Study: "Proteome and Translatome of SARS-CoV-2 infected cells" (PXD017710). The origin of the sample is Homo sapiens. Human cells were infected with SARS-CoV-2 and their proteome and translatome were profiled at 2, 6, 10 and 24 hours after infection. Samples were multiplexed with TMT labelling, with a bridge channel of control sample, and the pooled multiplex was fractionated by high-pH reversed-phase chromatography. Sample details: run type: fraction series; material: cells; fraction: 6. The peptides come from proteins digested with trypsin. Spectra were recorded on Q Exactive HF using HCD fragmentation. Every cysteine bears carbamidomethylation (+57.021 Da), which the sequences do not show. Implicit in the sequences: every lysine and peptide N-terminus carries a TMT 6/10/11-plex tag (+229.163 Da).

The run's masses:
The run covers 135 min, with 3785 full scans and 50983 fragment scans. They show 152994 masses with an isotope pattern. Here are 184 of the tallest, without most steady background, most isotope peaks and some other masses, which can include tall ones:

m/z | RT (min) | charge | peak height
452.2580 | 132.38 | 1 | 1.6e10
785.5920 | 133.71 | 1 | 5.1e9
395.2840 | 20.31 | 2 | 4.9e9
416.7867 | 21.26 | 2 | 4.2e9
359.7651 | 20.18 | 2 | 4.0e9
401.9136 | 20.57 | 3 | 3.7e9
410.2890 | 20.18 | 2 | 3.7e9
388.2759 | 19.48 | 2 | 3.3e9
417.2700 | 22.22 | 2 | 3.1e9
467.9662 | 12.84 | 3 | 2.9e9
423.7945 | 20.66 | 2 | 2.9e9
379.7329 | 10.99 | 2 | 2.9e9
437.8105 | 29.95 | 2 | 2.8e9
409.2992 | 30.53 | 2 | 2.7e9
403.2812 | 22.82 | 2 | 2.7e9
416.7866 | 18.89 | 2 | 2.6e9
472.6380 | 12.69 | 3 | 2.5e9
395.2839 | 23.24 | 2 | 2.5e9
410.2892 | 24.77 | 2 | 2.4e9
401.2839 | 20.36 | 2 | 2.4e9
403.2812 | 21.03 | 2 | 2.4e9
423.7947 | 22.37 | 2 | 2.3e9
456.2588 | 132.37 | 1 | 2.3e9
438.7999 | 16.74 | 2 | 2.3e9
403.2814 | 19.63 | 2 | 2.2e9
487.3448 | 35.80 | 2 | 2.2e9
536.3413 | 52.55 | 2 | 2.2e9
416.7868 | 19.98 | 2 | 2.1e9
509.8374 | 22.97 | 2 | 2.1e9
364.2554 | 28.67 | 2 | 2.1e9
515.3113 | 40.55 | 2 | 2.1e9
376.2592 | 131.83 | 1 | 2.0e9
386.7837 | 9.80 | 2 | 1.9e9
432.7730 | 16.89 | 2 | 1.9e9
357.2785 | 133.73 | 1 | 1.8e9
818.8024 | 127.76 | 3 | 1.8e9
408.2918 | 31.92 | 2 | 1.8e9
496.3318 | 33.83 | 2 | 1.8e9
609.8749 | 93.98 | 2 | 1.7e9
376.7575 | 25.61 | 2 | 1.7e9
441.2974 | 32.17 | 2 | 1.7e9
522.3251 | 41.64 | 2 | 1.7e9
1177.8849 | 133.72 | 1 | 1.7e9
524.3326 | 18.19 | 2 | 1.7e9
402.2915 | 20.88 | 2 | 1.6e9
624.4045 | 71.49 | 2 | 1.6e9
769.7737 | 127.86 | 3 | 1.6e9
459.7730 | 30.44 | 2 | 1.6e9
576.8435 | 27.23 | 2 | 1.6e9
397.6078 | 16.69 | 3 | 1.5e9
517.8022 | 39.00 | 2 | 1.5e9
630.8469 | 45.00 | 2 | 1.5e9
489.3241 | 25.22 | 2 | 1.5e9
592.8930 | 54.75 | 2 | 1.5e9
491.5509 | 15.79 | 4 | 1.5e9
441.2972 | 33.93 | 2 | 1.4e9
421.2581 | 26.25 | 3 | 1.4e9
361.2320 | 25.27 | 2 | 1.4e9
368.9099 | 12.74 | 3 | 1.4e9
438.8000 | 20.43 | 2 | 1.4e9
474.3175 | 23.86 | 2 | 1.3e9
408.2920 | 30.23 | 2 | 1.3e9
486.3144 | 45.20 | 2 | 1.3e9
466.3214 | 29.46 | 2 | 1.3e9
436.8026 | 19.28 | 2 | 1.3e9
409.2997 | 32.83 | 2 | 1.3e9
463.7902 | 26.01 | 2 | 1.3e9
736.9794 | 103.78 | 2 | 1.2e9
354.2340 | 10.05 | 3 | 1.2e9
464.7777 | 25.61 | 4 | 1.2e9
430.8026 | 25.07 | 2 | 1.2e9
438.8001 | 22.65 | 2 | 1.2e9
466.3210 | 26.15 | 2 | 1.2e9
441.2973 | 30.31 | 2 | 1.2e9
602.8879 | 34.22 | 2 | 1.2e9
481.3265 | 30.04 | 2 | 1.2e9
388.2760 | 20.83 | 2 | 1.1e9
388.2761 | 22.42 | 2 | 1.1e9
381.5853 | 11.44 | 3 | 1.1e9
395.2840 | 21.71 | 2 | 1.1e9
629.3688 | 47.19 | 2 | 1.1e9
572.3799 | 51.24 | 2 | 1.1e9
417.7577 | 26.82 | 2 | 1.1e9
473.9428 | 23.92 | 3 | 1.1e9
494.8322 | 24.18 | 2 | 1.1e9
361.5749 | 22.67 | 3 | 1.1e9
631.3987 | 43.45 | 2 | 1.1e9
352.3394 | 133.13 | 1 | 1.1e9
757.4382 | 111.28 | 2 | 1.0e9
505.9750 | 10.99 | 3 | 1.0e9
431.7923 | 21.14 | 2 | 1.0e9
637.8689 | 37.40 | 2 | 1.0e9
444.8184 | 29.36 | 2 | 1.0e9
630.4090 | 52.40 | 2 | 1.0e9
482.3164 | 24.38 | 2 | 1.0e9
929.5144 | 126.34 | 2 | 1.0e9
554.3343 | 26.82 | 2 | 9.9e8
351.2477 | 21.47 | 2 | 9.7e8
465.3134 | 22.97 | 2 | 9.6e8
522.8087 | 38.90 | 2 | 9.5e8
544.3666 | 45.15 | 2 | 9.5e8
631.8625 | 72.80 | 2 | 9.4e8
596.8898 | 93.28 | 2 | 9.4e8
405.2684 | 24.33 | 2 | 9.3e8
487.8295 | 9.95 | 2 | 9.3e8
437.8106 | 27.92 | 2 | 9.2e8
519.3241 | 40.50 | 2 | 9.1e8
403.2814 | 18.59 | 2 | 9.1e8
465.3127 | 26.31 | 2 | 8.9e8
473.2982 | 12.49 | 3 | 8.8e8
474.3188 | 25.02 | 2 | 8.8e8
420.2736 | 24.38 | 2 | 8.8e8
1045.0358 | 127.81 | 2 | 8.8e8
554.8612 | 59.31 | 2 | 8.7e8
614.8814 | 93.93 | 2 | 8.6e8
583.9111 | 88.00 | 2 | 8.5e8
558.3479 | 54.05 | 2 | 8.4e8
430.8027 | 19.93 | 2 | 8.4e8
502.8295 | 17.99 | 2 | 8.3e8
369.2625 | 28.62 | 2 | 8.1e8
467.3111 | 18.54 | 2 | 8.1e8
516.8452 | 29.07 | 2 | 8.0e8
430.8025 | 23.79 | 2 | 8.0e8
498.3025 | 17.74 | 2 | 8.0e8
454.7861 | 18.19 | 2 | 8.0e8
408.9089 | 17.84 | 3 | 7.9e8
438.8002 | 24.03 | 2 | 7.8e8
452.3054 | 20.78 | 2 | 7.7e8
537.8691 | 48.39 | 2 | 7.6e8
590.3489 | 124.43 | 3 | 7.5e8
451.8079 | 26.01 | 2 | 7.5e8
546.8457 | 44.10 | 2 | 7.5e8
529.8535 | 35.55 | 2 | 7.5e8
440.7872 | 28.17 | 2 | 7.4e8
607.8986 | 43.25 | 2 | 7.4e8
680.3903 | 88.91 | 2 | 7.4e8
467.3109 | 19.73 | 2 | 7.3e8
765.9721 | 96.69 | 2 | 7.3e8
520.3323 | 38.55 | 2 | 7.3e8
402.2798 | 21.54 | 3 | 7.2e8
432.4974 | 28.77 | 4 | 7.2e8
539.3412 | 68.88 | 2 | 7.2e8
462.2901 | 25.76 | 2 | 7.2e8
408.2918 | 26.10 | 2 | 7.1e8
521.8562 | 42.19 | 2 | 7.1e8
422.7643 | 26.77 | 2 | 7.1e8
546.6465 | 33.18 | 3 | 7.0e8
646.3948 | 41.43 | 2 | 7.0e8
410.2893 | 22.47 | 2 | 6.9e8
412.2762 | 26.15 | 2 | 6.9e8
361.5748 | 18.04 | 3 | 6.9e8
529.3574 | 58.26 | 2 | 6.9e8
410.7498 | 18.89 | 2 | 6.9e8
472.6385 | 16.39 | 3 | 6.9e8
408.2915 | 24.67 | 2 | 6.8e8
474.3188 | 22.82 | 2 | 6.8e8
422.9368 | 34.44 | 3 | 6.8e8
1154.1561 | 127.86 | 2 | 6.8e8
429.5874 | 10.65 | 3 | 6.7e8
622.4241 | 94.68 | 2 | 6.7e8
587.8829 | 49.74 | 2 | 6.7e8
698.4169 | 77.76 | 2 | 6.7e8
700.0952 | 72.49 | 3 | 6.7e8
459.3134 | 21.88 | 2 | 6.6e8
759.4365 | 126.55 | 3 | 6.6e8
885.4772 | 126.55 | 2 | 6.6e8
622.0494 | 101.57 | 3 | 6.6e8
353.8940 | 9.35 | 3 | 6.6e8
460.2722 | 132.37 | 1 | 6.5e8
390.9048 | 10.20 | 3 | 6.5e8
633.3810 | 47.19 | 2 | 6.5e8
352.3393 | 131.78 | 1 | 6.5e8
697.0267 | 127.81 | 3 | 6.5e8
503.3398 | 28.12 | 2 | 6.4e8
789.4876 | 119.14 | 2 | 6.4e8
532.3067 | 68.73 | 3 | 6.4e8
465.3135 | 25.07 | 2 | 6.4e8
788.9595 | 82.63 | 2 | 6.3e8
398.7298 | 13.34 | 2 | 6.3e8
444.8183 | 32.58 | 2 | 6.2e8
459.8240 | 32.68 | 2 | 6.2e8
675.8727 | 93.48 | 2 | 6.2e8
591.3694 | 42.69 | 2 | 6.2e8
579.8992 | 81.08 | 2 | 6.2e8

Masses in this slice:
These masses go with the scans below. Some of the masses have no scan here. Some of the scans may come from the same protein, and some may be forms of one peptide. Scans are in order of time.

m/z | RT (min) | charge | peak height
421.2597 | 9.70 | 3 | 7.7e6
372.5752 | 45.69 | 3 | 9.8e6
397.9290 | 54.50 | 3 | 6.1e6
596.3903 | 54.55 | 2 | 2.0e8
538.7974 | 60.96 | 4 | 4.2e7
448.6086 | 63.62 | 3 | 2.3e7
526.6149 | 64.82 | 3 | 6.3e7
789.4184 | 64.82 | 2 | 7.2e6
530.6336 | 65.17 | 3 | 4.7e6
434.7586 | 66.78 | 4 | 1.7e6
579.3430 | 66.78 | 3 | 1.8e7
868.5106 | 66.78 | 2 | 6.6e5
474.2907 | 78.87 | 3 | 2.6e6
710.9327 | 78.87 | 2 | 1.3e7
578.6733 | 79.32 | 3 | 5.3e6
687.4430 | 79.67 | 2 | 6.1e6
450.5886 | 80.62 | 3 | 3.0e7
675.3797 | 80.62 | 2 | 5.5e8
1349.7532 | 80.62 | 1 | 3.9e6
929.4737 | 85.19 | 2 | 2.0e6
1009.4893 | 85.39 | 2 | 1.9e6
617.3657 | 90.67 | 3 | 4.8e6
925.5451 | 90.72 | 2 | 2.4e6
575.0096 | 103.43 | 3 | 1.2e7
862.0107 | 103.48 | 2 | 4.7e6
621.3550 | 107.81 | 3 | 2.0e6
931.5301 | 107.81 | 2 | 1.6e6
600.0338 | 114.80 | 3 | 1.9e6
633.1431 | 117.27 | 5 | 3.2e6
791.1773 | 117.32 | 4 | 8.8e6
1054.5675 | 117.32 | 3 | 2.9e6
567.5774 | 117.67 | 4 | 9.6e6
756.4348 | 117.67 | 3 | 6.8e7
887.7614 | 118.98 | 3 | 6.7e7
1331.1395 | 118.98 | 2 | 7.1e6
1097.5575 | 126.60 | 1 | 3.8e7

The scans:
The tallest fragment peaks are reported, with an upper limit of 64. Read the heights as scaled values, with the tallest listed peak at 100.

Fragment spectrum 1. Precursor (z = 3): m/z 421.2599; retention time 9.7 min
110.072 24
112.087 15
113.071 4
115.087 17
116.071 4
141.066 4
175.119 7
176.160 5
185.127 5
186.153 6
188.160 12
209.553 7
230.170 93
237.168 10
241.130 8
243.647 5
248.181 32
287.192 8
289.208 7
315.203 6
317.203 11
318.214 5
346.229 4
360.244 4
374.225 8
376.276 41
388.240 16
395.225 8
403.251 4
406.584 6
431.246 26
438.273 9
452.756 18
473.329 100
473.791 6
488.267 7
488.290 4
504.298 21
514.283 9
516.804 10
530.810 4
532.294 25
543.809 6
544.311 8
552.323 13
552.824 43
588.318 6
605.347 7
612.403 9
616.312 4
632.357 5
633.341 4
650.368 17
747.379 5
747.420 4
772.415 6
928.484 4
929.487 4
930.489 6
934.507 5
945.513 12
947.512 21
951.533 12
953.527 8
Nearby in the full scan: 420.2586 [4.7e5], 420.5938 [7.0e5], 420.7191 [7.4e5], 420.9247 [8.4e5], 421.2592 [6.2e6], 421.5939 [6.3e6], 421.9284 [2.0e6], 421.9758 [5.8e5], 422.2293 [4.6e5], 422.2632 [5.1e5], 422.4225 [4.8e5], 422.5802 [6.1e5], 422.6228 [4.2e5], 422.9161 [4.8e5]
Peak annotations:
y1	376.276
y2	473.329
y2++	237.168
y7++	488.290
b1	287.192
b2	374.225
b3	431.246
b4	532.294
b5	633.341
b6++	395.225
y3-NH3	612.403
b4-H2O	514.283
b6-NH3	772.415
a2	346.229
a3	403.251
a4	504.298
a5	605.347
imm(R-NH3)	112.087
cleaved tag	230.170
Assignment: GSGTTRPK [99%]

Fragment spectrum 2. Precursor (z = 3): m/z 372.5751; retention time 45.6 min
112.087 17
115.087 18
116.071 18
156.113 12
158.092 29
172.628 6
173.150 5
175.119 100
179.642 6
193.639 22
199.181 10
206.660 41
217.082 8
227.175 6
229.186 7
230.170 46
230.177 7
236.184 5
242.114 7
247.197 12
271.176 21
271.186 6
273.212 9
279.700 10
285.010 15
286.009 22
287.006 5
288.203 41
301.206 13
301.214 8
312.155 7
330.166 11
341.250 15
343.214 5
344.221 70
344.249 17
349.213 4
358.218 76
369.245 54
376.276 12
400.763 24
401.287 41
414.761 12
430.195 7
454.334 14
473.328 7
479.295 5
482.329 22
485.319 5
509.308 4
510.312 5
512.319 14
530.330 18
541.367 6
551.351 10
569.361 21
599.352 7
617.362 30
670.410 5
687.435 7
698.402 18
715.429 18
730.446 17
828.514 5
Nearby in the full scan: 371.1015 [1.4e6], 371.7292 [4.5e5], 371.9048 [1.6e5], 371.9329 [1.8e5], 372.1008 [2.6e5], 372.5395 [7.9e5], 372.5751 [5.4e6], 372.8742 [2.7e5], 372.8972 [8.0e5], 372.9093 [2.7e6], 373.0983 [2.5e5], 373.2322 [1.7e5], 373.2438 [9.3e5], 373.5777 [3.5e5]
Peak annotations:
y1	175.119
y2	288.203
y3	401.287
y4	530.330
y5	617.362
y6	730.446
b1++	193.639
b4	715.429
b4++	358.218
b5	828.514
b5++	414.761
y1-NH3	158.092
y2-NH3	271.176
y4-H2O	512.319
y5-H2O	599.352
b2-NH3	482.329
b3-NH3	569.361
b4-NH3	698.402
b4-H2O++	349.213
a4	687.435
LL-CO internal	199.181
SE internal	217.082
LL internal	227.175
LSE-H2O internal	312.155
LSE internal	330.166
imm(R-NH3)	112.087
cleaved tag	230.170
Assignment: RLSELLR [99%]

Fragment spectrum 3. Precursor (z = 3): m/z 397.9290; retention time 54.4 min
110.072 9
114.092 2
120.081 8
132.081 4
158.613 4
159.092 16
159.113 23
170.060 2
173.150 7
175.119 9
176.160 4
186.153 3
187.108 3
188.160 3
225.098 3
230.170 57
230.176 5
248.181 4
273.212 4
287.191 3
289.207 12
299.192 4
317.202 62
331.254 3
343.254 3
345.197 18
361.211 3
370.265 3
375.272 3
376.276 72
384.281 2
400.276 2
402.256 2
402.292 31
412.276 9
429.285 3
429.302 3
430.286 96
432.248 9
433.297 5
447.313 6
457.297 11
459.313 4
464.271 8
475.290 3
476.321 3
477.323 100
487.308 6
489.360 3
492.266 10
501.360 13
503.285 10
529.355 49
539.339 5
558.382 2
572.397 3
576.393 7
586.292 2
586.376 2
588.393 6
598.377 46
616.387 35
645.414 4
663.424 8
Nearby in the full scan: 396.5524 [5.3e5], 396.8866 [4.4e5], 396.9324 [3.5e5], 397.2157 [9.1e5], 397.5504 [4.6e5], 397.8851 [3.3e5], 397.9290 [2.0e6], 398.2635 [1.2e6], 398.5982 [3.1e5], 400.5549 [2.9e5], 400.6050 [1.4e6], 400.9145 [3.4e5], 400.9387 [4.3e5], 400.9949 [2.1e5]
Peak annotations:
y1	376.276
y2	477.323
y3	576.393
y4	663.424
b1	317.202
b2	430.286
b3	529.355
b4	616.387
y2-H2O	459.313
y3-H2O	558.382
y4-H2O	645.414
y6-H2O++	429.285
b2-H2O	412.276
b4-H2O	598.377
a1	289.207
a2	402.292
a3	501.360
a4	588.393
VS-CO internal	159.113
VS internal	187.108
cleaved tag	230.170
Assignment: SLVSVTK [99%]

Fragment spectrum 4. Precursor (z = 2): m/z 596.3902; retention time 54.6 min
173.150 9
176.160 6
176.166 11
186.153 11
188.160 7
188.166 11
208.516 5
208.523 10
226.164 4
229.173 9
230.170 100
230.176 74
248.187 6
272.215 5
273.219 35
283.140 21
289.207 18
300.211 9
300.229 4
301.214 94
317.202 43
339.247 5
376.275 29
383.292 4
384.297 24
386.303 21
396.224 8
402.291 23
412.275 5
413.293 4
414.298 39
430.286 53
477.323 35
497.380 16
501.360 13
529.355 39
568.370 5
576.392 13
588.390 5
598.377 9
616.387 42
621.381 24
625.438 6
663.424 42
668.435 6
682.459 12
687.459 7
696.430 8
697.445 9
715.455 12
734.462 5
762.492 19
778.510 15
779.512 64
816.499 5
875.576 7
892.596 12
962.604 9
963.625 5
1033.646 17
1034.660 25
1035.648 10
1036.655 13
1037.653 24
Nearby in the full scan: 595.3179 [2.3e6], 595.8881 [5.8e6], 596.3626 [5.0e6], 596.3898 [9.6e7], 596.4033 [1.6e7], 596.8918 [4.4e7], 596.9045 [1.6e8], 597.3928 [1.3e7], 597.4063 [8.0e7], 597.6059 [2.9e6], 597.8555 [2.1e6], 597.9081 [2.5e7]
Same neutral mass as scan 3, in a different charge state and at about the same time. Recurring here: that scan's b1, b2, b3, b4, y1, y2, y3 and y4.
Peak annotations:
y1	376.275
y2	477.323
y3	576.392
y4	663.424
y5	762.492
y6	875.576
b1	317.202
b2	430.286
b3	529.355
b4	616.387
b5	715.455
b6	816.499
b2-H2O	412.275
b4-H2O	598.377
b5-H2O	697.445
a1	289.207
a2	402.291
a3	501.360
a4	588.390
a5	687.459
cleaved tag	230.170
Assignment: SLVSVTK [99%]

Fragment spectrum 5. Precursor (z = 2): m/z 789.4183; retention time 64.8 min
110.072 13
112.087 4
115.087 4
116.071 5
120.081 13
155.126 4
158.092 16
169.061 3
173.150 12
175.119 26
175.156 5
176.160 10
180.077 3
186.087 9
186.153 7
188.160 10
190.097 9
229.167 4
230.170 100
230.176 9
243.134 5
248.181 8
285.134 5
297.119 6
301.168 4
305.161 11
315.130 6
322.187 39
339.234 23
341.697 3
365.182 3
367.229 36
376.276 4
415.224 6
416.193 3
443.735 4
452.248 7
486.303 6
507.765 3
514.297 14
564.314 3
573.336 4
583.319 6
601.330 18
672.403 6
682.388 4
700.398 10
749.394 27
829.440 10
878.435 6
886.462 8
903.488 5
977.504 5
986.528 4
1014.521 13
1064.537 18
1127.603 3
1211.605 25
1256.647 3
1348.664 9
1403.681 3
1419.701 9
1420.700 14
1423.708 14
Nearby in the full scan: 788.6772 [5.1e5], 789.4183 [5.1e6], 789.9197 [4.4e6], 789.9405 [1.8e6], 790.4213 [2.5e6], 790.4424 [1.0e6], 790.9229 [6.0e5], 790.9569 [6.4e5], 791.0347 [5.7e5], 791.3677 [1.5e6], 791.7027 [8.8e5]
Peak annotations:
y1	175.119
y2	322.187
y4	564.314
y6	749.394
y7	878.435
y8	977.504
y9	1064.537
y10	1211.605
b1	367.229
b2	514.297
b3	601.330
b4	700.398
b5	829.440
b5++	415.224
b6	886.462
b6++	443.735
b7	1014.521
b7++	507.765
b8	1127.603
b9	1256.647
y1-NH3	158.092
y2-NH3	305.161
b3-H2O	583.319
b4-H2O	682.388
a1	339.234
a2	486.303
a3	573.336
a4	672.403
a7	986.528
GQ internal	186.087
LE internal	243.134
EGQ-H2O internal	297.119
EGQ internal	315.130
imm(H)	110.072
imm(R-NH3)	112.087
imm(F)	120.081
cleaved tag	230.170
Assignment: HFSVEGQLEFR [99%]

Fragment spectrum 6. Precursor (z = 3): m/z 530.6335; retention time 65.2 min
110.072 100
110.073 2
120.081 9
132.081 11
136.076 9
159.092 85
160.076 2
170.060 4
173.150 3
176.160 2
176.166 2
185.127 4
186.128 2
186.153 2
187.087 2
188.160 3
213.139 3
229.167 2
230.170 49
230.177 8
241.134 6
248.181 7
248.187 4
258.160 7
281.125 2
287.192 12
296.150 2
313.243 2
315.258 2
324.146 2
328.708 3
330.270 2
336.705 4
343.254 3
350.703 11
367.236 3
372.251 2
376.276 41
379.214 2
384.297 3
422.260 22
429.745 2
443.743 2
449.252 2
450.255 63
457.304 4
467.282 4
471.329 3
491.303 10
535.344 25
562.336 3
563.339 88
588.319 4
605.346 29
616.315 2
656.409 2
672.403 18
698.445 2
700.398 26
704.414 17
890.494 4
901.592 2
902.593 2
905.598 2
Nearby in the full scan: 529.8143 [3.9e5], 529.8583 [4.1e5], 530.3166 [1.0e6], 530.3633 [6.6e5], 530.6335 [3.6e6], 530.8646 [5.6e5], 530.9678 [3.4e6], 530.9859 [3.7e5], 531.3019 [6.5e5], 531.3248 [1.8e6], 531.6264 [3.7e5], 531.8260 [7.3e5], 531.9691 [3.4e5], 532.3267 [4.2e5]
Peak annotations:
y1	376.276
y2	491.303
y3	605.346
y4	704.414
y5	890.494
b1	287.192
b2	450.255
b3	563.339
b4	700.398
b4++	350.703
b5++	443.743
y3-NH3	588.319
a2	422.260
a3	535.344
a4	672.403
HW-CO internal	296.150
HW internal	324.146
imm(H)	110.072
imm(Y)	136.076
imm(W)	159.092
cleaved tag	230.170
Assignment: GYLHWVNDK [99%]

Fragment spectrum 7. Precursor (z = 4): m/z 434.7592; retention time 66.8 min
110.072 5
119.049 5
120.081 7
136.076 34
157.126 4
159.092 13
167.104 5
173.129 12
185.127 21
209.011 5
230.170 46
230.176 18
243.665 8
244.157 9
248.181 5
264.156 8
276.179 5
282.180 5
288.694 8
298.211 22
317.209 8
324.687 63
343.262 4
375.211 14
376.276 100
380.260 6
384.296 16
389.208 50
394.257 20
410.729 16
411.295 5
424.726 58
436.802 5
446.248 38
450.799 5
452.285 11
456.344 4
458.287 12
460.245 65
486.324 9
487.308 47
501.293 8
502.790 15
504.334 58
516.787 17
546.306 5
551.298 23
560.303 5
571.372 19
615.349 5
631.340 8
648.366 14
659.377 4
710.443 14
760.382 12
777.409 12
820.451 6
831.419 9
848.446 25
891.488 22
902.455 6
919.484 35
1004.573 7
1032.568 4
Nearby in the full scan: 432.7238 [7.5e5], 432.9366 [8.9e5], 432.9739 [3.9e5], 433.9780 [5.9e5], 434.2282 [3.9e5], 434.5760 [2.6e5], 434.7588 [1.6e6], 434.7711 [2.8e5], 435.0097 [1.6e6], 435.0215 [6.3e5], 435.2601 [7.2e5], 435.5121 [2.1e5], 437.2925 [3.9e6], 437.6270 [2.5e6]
Peak annotations:
y1	376.276
y2	504.334
b3	648.366
b3++	324.687
b4	777.409
b4++	389.208
b5	848.446
b5++	424.726
b6	919.484
b6++	460.245
b7	1032.568
b7++	516.787
b8++	560.303
y2-H2O	486.324
y2-NH3	487.308
y2-NH3++	244.157
b3-NH3	631.340
b4-NH3	760.382
b5-NH3	831.419
b6-NH3	902.455
b8-H2O++	551.298
a5	820.451
a6	891.488
a7	1004.573
AL internal	185.127
imm(F)	120.081
cleaved tag	230.170
Assignment: RFDEAALSIQK [99%]

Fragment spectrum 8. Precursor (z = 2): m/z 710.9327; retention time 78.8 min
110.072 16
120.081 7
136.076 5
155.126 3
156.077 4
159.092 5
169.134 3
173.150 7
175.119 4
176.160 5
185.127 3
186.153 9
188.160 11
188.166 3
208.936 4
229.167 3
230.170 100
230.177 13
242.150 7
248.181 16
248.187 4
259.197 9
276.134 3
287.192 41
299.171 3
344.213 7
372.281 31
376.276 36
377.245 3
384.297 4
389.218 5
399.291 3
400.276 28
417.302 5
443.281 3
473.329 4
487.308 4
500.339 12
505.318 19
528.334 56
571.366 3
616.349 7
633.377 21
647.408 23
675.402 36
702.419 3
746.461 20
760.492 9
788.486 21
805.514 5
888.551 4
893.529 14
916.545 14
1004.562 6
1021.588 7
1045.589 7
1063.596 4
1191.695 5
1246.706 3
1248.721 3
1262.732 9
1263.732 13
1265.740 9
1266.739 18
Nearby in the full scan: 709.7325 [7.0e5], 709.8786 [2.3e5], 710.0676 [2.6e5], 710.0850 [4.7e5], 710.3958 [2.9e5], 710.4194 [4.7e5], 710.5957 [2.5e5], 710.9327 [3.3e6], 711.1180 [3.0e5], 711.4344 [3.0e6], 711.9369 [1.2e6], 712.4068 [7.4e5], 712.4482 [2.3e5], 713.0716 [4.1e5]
Peak annotations:
y1	376.276
y2	505.318
y3	633.377
y4	746.461
y5	893.529
y6	1021.588
b1	287.192
b2	400.276
b3	528.334
b4	675.402
b5	788.486
b6	916.545
b7	1045.589
y2-H2O	487.308
y3-NH3	616.349
y6-NH3	1004.562
a1	259.197
a2	372.281
a3	500.339
a4	647.408
a5	760.492
a6	888.551
precursor-NH3++	702.419
IQ internal	242.150
QF internal	276.134
IQF internal	389.218
imm(F)	120.081
cleaved tag	230.170
Assignment: GIQFLQEK [99%]

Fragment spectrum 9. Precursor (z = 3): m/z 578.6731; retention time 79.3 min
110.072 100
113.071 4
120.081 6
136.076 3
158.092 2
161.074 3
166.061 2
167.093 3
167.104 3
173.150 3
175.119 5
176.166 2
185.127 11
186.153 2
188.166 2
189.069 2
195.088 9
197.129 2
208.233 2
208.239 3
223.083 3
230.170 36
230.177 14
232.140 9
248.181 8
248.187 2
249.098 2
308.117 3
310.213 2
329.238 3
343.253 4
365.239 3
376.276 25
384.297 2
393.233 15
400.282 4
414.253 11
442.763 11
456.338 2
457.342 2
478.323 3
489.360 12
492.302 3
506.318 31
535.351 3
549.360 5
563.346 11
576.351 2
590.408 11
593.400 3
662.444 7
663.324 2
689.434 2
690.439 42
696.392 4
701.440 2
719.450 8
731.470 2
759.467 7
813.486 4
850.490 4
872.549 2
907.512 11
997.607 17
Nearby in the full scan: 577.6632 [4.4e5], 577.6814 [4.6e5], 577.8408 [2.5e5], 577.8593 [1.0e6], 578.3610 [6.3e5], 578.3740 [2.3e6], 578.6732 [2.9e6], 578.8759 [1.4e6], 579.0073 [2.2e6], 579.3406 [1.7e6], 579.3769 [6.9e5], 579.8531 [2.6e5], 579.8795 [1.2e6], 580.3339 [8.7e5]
Peak annotations:
y1	376.276
y2	489.360
y3	590.408
y4	719.450
y5	850.490
y6	907.512
b1	393.233
b2	506.318
b4	690.439
b5++	414.253
b6++	442.763
y4-H2O	701.440
a1	365.239
a2	478.323
a3	549.360
a4	662.444
GM-CO internal	161.074
HG-CO internal	167.093
LA internal	185.127
GM internal	189.069
HG internal	195.088
imm(H)	110.072
imm(Y)	136.076
cleaved tag	230.170
Assignment: YLAIHGMETLK [99%]

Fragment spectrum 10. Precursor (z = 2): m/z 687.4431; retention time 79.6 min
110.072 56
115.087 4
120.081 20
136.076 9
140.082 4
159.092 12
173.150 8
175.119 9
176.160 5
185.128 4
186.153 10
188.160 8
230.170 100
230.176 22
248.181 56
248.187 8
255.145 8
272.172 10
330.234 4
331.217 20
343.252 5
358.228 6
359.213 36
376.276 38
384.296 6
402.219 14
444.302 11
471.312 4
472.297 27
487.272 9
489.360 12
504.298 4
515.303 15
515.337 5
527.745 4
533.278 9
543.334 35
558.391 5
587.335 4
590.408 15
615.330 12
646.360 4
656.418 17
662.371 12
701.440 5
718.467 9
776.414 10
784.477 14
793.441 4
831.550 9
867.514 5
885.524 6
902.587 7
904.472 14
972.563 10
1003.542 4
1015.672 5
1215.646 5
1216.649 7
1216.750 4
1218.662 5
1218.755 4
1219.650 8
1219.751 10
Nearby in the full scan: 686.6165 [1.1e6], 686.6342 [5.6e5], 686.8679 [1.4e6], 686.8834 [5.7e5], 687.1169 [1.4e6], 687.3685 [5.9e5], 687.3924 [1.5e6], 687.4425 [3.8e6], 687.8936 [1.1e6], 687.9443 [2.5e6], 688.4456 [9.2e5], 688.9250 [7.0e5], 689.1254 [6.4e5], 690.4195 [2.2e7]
Peak annotations:
y1	376.276
y2	489.360
y3	590.408
y4	718.467
y5	831.550
y6	902.587
y7	1015.672
b1	359.213
b2	472.297
b3	543.334
b4	656.418
b5	784.477
b6	885.524
y4-NH3	701.440
b6-H2O	867.514
a1	331.217
a2	444.302
a3	515.337
cleaved tag	230.170
Assignment: ELALQTLK [99%]

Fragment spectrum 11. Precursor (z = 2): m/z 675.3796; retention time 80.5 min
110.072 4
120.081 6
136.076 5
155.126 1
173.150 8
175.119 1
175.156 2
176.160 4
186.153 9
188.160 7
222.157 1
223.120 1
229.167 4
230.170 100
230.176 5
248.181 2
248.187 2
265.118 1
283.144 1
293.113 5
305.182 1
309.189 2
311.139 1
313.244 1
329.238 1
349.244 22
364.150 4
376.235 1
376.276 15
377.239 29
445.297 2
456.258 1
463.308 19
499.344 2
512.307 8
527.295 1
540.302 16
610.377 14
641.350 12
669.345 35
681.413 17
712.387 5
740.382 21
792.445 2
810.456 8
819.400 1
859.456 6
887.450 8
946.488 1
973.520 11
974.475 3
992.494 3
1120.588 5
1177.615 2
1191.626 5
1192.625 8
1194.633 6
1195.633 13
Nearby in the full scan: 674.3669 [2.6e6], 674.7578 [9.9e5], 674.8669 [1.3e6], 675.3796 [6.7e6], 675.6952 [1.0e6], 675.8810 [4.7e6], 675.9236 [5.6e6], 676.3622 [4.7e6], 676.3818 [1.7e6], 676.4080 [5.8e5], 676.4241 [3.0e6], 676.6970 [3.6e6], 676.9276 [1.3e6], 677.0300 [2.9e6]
Peak annotations:
y1	376.276
y2	463.308
y3	610.377
y4	681.413
y5	810.456
y6	973.520
b1	377.239
b2	540.302
b3	669.345
b4	740.382
b5	887.450
b6	974.475
y2-H2O	445.297
y5-H2O	792.445
a1	349.244
a2	512.307
a3	641.350
a4	712.387
a5	859.456
a6	946.488
YE-CO internal	265.118
YE internal	293.113
YEA internal	364.150
imm(F)	120.081
imm(Y)	136.076
cleaved tag	230.170
Assignment: FYEAFSK [99%]

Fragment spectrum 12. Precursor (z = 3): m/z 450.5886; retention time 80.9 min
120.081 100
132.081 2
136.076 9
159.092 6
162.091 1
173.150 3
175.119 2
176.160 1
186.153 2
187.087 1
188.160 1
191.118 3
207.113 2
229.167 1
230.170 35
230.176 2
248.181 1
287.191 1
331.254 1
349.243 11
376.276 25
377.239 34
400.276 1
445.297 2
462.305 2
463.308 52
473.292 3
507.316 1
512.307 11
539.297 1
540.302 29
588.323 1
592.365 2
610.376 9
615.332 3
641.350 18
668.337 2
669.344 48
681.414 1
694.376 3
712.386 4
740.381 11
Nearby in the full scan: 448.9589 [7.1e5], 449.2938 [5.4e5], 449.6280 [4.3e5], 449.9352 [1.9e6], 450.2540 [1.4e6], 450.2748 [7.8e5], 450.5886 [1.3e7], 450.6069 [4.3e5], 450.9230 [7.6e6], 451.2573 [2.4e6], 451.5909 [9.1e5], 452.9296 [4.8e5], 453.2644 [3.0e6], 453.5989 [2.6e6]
The same neutral mass as scan 11, in a different charge state and at about the same time. Shared peaks include that scan's b1, b2, b3, b4, y1, y2, y3 and y4.
Peak annotations:
y1	376.276
y2	463.308
y3	610.376
y4	681.414
b1	377.239
b2	540.302
b3	669.344
b4	740.381
y2-H2O	445.297
y3-H2O	592.365
a1	349.243
a2	512.307
a3	641.350
a4	712.386
imm(F)	120.081
imm(Y)	136.076
cleaved tag	230.170
Assignment: FYEAFSK [99%]

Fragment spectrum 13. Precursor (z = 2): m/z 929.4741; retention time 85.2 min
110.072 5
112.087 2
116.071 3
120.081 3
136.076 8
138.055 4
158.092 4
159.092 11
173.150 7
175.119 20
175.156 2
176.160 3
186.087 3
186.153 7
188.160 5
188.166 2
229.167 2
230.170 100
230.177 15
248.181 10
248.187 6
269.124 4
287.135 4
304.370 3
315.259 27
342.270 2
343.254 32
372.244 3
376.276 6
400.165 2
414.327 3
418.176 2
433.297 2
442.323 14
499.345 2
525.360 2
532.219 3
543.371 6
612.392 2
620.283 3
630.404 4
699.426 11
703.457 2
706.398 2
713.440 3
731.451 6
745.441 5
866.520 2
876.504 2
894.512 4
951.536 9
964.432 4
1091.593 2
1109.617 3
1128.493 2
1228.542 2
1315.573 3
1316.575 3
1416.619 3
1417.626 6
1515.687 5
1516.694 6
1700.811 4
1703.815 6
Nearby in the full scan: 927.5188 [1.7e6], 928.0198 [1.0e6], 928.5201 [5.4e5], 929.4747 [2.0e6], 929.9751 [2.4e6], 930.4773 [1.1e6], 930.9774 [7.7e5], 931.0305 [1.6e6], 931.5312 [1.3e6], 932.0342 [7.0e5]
Peak annotations:
y1	175.119
y5	620.283
y8	964.432
y10	1228.542
y11	1315.573
y12	1416.619
y13	1515.687
b1	343.254
b2	442.323
b3	543.371
b4	630.404
b5	731.451
b6	894.512
b7	951.536
y1-NH3	158.092
y2-NH3	287.135
y3-NH3	418.176
y4-NH3	532.219
b3-H2O	525.360
b4-H2O	612.392
b5-H2O	713.440
b6-H2O	876.504
a1	315.259
a2	414.327
a5	703.457
a6	866.520
AN internal	186.087
imm(R-NH3)	112.087
imm(Y)	136.076
imm(W)	159.092
cleaved tag	230.170
y11 13C	1316.575
y13 13C	1516.694
Assignment: IVTSTYGWTANMER [99%]

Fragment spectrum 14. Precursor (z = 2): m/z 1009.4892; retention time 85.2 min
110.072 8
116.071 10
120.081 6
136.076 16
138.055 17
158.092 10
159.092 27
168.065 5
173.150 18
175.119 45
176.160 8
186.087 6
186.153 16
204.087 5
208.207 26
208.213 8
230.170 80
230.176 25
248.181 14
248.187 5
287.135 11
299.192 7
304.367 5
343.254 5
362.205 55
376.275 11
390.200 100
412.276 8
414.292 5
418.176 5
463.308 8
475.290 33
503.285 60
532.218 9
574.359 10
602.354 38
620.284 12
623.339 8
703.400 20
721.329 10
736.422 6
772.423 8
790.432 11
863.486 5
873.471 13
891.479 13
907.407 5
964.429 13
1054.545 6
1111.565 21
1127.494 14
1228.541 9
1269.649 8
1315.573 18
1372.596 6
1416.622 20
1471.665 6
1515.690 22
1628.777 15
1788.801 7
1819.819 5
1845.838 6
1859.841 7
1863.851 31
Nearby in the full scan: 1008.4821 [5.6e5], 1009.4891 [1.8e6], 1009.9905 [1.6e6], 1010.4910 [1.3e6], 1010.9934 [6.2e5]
Compared with scan 13, this peptide measures about 160.03 Da heavier. Recurring here: scan 13's y1, y5, y8, y10, y11, y12 and y13. Shifted by that mass: that scan's b1 to 503.285 (b2 here), b2 to 602.354 (b3 here), b3 to 703.400 (b4 here), b4 to 790.432 (b5 here), b5 to 891.479 (b6 here).
Peak annotations:
y1	175.119
y5	620.284
y6	721.329
y7	907.407
y8	964.429
y9	1127.494
y10	1228.541
y11	1315.573
y12	1416.622
y13	1515.690
y14	1628.777
b1	390.200
b2	503.285
b3	602.354
b4	703.400
b5	790.432
b6	891.479
b7	1054.545
b8	1111.565
y1-NH3	158.092
y2-NH3	287.135
y3-NH3	418.176
y4-NH3	532.218
b5-H2O	772.423
b6-H2O	873.471
a1	362.205
a2	475.290
a3	574.359
a6	863.486
AN internal	186.087
imm(Y)	136.076
imm(W)	159.092
cleaved tag	230.170
Assignment: CIVTSTYGWTANMER [99%]

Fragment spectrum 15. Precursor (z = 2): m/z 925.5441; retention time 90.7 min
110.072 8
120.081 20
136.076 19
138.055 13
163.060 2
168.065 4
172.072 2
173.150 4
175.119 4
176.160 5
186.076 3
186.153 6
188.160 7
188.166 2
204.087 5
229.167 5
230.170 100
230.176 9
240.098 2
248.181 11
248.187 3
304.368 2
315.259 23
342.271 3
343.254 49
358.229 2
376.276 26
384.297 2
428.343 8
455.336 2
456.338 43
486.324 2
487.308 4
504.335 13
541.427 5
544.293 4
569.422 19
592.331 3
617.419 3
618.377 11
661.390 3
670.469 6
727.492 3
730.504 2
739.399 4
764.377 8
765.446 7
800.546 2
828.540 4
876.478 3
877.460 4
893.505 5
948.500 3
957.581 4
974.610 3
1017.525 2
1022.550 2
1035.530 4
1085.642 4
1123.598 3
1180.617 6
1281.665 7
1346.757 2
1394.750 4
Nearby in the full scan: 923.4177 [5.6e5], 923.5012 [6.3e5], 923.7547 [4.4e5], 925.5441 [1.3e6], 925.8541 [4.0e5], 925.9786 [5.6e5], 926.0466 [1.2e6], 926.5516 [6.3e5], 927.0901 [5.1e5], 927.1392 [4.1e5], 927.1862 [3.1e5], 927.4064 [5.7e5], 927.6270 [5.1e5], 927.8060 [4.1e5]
Peak annotations:
y1	376.276
y2	504.335
y3	618.377
y4	765.446
y5	893.505
y6	1022.550
y7	1123.598
y8	1180.617
y9	1281.665
y10	1394.750
b1	343.254
b2	456.338
b3	569.422
b4	670.469
b5	727.492
b6	828.540
b7	957.581
b8	1085.642
b10	1346.757
y2-H2O	486.324
y2-NH3	487.308
y5-NH3	876.478
a1	315.259
a2	428.343
a3	541.427
a6	800.546
imm(F)	120.081
cleaved tag	230.170
Assignment: LLITGTEQFNQK [99%]

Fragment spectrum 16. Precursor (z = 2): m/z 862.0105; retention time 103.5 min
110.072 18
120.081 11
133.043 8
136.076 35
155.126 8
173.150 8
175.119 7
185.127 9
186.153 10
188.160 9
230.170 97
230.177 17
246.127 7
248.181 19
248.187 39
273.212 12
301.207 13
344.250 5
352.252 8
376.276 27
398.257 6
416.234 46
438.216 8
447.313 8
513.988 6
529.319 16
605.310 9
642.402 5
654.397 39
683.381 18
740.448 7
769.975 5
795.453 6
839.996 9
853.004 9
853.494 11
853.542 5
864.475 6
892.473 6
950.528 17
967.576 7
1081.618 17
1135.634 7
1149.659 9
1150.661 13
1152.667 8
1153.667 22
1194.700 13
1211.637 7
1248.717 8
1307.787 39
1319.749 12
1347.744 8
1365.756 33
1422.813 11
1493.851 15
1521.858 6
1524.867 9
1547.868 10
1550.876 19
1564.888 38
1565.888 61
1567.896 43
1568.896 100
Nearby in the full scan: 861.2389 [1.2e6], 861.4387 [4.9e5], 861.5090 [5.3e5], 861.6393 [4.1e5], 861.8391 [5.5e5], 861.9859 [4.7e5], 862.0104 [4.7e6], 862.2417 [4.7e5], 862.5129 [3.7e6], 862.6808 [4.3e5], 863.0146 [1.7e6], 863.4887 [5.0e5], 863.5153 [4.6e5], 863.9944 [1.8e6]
Peak annotations: no ion series assigned
Assignment: no peptide assigned

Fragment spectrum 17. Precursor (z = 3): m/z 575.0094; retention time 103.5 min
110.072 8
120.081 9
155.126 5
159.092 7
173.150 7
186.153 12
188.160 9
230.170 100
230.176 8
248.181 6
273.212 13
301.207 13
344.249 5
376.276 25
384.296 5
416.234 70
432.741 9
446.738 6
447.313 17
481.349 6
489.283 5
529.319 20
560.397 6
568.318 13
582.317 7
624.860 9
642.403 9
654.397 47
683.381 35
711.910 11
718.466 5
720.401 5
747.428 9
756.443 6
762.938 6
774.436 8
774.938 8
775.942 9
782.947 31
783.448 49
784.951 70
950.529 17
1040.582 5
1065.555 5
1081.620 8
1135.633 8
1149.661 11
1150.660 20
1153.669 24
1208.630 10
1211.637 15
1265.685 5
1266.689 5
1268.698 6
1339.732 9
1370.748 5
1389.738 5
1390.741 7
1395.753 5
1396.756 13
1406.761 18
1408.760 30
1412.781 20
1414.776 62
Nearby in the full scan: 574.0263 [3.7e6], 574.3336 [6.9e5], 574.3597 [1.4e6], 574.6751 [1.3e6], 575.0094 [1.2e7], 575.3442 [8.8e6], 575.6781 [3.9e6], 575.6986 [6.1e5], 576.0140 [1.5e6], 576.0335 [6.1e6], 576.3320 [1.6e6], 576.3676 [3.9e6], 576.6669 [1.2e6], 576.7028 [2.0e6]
Peak annotations: no ion series assigned
Assignment: no confident match

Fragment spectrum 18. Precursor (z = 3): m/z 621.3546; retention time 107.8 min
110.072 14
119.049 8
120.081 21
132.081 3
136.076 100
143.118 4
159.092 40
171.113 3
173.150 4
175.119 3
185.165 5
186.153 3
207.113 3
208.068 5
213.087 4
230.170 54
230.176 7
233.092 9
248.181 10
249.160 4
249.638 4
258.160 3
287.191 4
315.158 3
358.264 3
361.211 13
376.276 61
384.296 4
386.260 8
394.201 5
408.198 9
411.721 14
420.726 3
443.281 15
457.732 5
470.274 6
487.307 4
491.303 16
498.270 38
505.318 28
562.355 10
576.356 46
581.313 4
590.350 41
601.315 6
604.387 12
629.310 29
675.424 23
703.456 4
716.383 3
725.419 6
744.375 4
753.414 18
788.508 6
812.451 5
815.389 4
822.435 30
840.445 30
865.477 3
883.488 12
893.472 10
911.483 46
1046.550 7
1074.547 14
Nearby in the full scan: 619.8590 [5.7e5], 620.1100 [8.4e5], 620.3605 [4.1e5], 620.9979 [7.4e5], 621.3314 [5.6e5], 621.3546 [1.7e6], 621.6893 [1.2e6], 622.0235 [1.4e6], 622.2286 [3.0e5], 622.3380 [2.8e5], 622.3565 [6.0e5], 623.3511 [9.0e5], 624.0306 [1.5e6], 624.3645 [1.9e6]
Peak annotations:
y1	376.276
y2	505.318
y3	576.356
y4	675.424
y5	788.508
b1	287.191
b2	386.260
b3	443.281
b4	590.350
b5	753.414
b6	840.445
b7	911.483
b8	1074.547
y2-H2O	487.307
b6-H2O	822.435
b7-H2O	893.472
a2	358.264
a4	562.355
a5	725.419
a6	812.451
a7	883.488
a8	1046.550
VA-CO internal	143.118
VA internal	171.113
imm(F)	120.081
imm(Y)	136.076
cleaved tag	230.170
Assignment: GVGFYSAYLVAEK [99%]

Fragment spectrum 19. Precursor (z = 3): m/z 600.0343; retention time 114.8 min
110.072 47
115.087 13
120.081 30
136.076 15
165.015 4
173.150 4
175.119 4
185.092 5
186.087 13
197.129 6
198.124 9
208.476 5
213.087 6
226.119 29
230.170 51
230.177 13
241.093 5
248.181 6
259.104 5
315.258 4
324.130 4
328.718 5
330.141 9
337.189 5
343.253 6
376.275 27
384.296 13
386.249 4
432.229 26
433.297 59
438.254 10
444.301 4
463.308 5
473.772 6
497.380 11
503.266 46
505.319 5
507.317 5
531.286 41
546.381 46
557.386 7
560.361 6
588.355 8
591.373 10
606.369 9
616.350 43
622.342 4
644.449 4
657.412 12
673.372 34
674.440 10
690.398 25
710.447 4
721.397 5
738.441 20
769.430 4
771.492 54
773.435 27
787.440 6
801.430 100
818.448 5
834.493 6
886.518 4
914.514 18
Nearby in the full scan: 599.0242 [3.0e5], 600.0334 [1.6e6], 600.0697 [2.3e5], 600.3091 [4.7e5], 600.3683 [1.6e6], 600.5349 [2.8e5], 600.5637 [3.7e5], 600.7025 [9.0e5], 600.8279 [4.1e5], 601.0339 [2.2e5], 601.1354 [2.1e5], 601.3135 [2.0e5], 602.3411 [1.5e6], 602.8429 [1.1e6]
Peak annotations:
y1	376.275
y2	433.297
y3	546.381
y4	674.440
y5	771.492
y5++	386.249
b2	432.229
b3	503.266
b4	616.350
b5	673.372
b6	801.430
b7	914.514
y4-NH3	657.412
a4	588.355
a6	773.435
a7	886.518
GQ internal	186.087
PQ-CO internal	198.124
PQ internal	226.119
cleaved tag	230.170
Assignment: SDALGQILPQLGK [99%]

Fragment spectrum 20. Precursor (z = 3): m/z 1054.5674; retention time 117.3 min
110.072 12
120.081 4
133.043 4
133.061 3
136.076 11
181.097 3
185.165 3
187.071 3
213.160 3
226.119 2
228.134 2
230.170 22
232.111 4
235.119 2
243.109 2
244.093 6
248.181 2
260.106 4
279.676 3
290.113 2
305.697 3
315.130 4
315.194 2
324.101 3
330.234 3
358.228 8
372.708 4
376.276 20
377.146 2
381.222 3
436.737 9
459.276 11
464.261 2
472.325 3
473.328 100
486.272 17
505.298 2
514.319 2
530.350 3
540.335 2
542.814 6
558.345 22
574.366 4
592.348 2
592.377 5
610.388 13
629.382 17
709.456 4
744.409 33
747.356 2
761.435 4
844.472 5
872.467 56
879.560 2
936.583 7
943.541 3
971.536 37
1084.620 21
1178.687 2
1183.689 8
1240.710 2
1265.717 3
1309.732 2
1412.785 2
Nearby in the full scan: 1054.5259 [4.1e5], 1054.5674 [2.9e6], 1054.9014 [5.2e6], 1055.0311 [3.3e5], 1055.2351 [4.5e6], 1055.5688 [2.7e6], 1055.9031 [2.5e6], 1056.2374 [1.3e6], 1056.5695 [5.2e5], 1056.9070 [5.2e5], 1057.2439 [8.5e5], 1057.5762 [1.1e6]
Peak annotations:
y1	376.276
y2	473.328
y3	610.388
y3++	305.697
y4	709.456
y6	879.560
y7	936.583
y9	1178.687
y10	1265.717
y11	1412.785
b1	358.228
b2	459.276
b3	558.345
b4	629.382
b5	744.409
b6	872.467
b7	971.536
b8	1084.620
b9	1183.689
b10	1240.710
y3-H2O	592.377
b3-H2O	540.335
b11-H2O	1309.732
a1	330.234
a3	530.350
a6	844.472
a7	943.541
VL-CO internal	185.165
AD internal	187.071
VL internal	213.160
QV internal	228.134
CV-CO internal	232.111
HP internal	235.119
NQ internal	243.109
DQ internal	244.093
CV internal	260.106
ADQ internal	315.130
YC internal	324.101
imm(H)	110.072
imm(F)	120.081
imm(C(cam))	133.043
imm(Y)	136.076
cleaved tag	230.170
Assignment: QTVADQVLVGSYCVFSNQGGLVHPK [99%]

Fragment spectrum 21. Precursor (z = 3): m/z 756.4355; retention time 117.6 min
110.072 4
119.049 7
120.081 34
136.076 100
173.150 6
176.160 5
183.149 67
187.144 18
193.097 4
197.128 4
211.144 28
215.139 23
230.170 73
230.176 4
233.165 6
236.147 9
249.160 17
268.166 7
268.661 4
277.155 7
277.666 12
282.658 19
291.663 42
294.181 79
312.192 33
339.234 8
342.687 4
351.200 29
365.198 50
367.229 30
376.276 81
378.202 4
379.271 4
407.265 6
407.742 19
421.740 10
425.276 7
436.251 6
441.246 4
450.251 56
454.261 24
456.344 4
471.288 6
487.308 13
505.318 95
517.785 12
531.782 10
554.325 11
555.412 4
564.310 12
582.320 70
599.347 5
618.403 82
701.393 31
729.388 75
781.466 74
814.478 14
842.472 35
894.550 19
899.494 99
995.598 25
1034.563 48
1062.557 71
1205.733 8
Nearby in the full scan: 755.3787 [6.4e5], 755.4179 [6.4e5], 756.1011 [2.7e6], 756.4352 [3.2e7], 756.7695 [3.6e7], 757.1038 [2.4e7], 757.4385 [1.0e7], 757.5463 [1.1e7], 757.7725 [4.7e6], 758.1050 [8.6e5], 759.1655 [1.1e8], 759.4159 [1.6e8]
Peak annotations:
y1	376.276
y2	505.318
y3	618.403
y4	781.466
y5	894.550
y6	995.598
y8	1205.733
b1	367.229
b2	454.261
b3	582.320
b3++	291.663
b4	729.388
b4++	365.198
b5	842.472
b5++	421.740
b6	899.494
b6++	450.251
b7	1062.557
b7++	531.782
y2-H2O	487.308
b2-H2O	436.251
b3-H2O	564.310
b3-H2O++	282.658
b6-H2O++	441.246
a1	339.234
a3	554.325
a4	701.393
a5	814.478
a7	1034.563
PI-CO internal	183.149
IT-CO internal	187.144
IT-H2O internal	197.128
PI internal	211.144
IT internal	215.139
LY-CO internal	249.160
LY internal	277.155
PIT-H2O internal	294.181
PIT internal	312.192
TLY internal	378.202
PITL internal	425.276
imm(H)	110.072
imm(F)	120.081
imm(Y)	136.076
cleaved tag	230.170
Assignment: HSQFIGYPITLYLEK [50%]; or HSQFLGYPITLYLEK [50%]
I/L variants: identical fragment masses.

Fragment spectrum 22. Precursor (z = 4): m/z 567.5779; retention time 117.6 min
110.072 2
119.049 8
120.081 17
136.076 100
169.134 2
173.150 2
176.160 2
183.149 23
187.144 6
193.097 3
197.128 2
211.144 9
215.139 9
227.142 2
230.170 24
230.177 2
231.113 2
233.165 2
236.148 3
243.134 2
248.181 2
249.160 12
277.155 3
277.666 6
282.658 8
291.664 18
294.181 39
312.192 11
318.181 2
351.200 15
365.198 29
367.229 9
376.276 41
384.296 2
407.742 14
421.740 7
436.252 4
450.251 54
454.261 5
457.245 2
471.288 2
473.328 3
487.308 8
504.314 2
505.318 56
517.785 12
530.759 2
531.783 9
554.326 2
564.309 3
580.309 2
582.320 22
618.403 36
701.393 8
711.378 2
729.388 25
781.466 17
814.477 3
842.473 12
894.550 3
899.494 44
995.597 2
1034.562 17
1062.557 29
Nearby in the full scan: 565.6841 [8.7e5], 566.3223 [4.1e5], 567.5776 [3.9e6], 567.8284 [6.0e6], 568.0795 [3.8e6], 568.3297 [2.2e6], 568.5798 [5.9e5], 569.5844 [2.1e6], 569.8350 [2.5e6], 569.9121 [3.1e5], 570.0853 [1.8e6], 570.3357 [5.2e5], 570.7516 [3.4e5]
Peak annotations:
y1	376.276
y2	505.318
y3	618.403
y4	781.466
y5	894.550
y6	995.597
b1	367.229
b2	454.261
b3	582.320
b3++	291.664
b4	729.388
b4++	365.198
b5	842.473
b5++	421.740
b6	899.494
b6++	450.251
b7	1062.557
b7++	531.783
b8++	580.309
y2-H2O	487.308
b2-H2O	436.252
b3-H2O	564.309
b3-H2O++	282.658
b4-H2O	711.378
a3	554.326
a4	701.393
a5	814.477
a7	1034.562
PI-CO internal	183.149
IT-CO internal	187.144
IT-H2O internal	197.128
PI internal	211.144
IT internal	215.139
LE internal	243.134
LY-CO internal	249.160
LY internal	277.155
PIT-H2O internal	294.181
PIT internal	312.192
FIG internal	318.181
imm(H)	110.072
imm(F)	120.081
imm(Y)	136.076
cleaved tag	230.170
Assignment: HSQFIGYPITLYLEK [50%]; or HSQFLGYPITLYLEK [50%]
I/L variants: identical fragment masses.

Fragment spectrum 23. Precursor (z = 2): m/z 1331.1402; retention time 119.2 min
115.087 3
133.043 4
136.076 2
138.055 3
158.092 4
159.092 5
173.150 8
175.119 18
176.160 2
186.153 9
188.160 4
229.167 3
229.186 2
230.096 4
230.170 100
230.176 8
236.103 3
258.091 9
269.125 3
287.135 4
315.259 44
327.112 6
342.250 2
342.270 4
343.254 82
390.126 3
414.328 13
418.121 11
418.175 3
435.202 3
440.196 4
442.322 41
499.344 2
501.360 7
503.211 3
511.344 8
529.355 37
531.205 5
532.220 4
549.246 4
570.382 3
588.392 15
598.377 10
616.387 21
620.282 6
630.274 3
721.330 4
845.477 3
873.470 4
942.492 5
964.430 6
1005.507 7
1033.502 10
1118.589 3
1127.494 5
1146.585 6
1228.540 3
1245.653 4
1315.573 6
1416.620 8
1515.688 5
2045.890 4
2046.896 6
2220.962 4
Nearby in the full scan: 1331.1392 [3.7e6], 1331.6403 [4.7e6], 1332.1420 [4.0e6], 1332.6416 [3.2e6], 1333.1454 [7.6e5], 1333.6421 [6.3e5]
Against scan 14, this peptide measures about 643.30 Da heavier. Recurring here: that scan's y5, y6, y8, y9, y10, y11, y12 and y13. Moved by the same mass: scan 14's b1 to 1033.502 (b7 here), b2 to 1146.585 (b8 here), b3 to 1245.653 (b9 here).
Peak annotations:
y1	175.119
y3	435.202
y4	549.246
y5	620.282
y6	721.330
y8	964.430
y9	1127.494
y10	1228.540
y11	1315.573
y12	1416.620
y13	1515.688
y17	2045.890
b1	343.254
b2	442.322
b3	529.355
b4	616.387
b6	873.470
b7	1033.502
b8	1146.585
b9	1245.653
y1-NH3	158.092
y2-NH3	287.135
y3-NH3	418.175
y4-NH3	532.220
b3-H2O	511.344
b4-H2O	598.377
a1	315.259
a2	414.328
a3	501.360
a4	588.392
a6	845.477
a7	1005.507
a8	1118.589
PC-CO internal	230.096
PC internal	258.091
PCC internal	418.121
PCCI internal	531.205
PCCIV internal	630.274
imm(C(cam))	133.043
imm(Y)	136.076
imm(W)	159.092
cleaved tag	230.170
y17 13C	2046.896
Assignment: LVSSPCCIVTSTYGWTANMER [99%]

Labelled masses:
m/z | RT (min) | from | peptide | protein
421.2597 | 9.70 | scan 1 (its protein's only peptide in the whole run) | GSGTTRPK | MECP2 (rests on one peptide)
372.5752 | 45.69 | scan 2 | RLSELLR | HSP90AB1 (or a close relative)
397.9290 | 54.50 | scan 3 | SLVSVTK | HSP90AB1 (or a close relative)
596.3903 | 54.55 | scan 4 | SLVSVTK | HSP90AB1 (or a close relative)
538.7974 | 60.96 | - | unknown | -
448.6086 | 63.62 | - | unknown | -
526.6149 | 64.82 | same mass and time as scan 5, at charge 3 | HFSVEGQLEFR | HSP90AB1 (or a close relative)
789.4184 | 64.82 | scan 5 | HFSVEGQLEFR | HSP90AB1 (or a close relative)
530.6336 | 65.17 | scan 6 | GYLHWVNDK | LPIN2
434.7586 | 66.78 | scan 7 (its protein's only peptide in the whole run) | RFDEAALSIQK | NAPG (rests on one peptide)
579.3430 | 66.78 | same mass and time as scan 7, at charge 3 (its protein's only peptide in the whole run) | RFDEAALSIQK | NAPG (rests on one peptide)
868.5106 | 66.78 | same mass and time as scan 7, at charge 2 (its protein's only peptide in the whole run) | RFDEAALSIQK | NAPG (rests on one peptide)
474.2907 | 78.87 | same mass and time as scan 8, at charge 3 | GIQFLQEK | GBF1
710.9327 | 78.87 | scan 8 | GIQFLQEK | GBF1
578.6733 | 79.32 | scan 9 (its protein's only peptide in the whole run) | YLAIHGMETLK | ZNF346 (rests on one peptide)
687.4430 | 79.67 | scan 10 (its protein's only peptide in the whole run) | ELALQTLK | DDX54 (rests on one peptide)
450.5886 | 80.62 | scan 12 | FYEAFSK | HSP90AB1
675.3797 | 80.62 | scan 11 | FYEAFSK | HSP90AB1
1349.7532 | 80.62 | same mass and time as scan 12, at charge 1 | FYEAFSK | HSP90AB1
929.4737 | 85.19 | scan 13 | IVTSTYGWTANMER | HSP90AB1 (or a close relative)
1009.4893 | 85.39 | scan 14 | CIVTSTYGWTANMER | HSP90AB1 (or a close relative)
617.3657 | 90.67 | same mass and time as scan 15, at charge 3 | LLITGTEQFNQK | GBF1
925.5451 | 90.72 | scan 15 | LLITGTEQFNQK | GBF1
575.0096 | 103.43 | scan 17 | unknown | -
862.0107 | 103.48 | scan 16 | unknown | -
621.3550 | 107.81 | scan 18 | GVGFYSAYLVAEK | HSP90AB1 (or a close relative)
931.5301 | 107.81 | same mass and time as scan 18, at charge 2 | GVGFYSAYLVAEK | HSP90AB1 (or a close relative)
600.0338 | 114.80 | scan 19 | SDALGQILPQLGK | LPIN2
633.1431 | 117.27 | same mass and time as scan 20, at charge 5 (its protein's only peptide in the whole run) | QTVADQVLVGSYCVFSNQGGLVHPK | EIF6 (rests on one peptide)
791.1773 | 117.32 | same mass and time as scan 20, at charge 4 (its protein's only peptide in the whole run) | QTVADQVLVGSYCVFSNQGGLVHPK | EIF6 (rests on one peptide)
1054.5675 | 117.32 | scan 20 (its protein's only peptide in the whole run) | QTVADQVLVGSYCVFSNQGGLVHPK | EIF6 (rests on one peptide)
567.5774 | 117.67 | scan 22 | HSQFIGYPITLYLEK (I or L uncertain) | HSP90AB1 (or a close relative)
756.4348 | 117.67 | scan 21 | HSQFIGYPITLYLEK (I or L uncertain) | HSP90AB1 (or a close relative)
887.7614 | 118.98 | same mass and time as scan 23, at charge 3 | LVSSPCCIVTSTYGWTANMER | HSP90AB1
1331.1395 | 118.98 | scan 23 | LVSSPCCIVTSTYGWTANMER | HSP90AB1
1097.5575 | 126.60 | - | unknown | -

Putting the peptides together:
- Scans 2, 3, 4, 5, 11, 12, 13, 14, 18, 21, 22 and 23: 9 peptides of Heat shock protein HSP 90-beta (HSP90AB1, P08238). These scans cover residues 130-142, 205-219, 320-330, 429-435, 450-456, 532-538 and 584-604 of its 724 residues. 7 of the peptides could also come from a close relative.
- Scans 6 and 19: 2 peptides of Phosphatidate phosphatase LPIN2 (LPIN2, Q92539). These scans cover residues 697-709 and 746-754 of its 896 residues.
- Scans 8 and 15: 2 peptides of Golgi-specific brefeldin A-resistance guanine nucleotide exchange factor 1 (GBF1, Q92538). These scans cover residues 703-714 and 718-725 of its 1860 residues.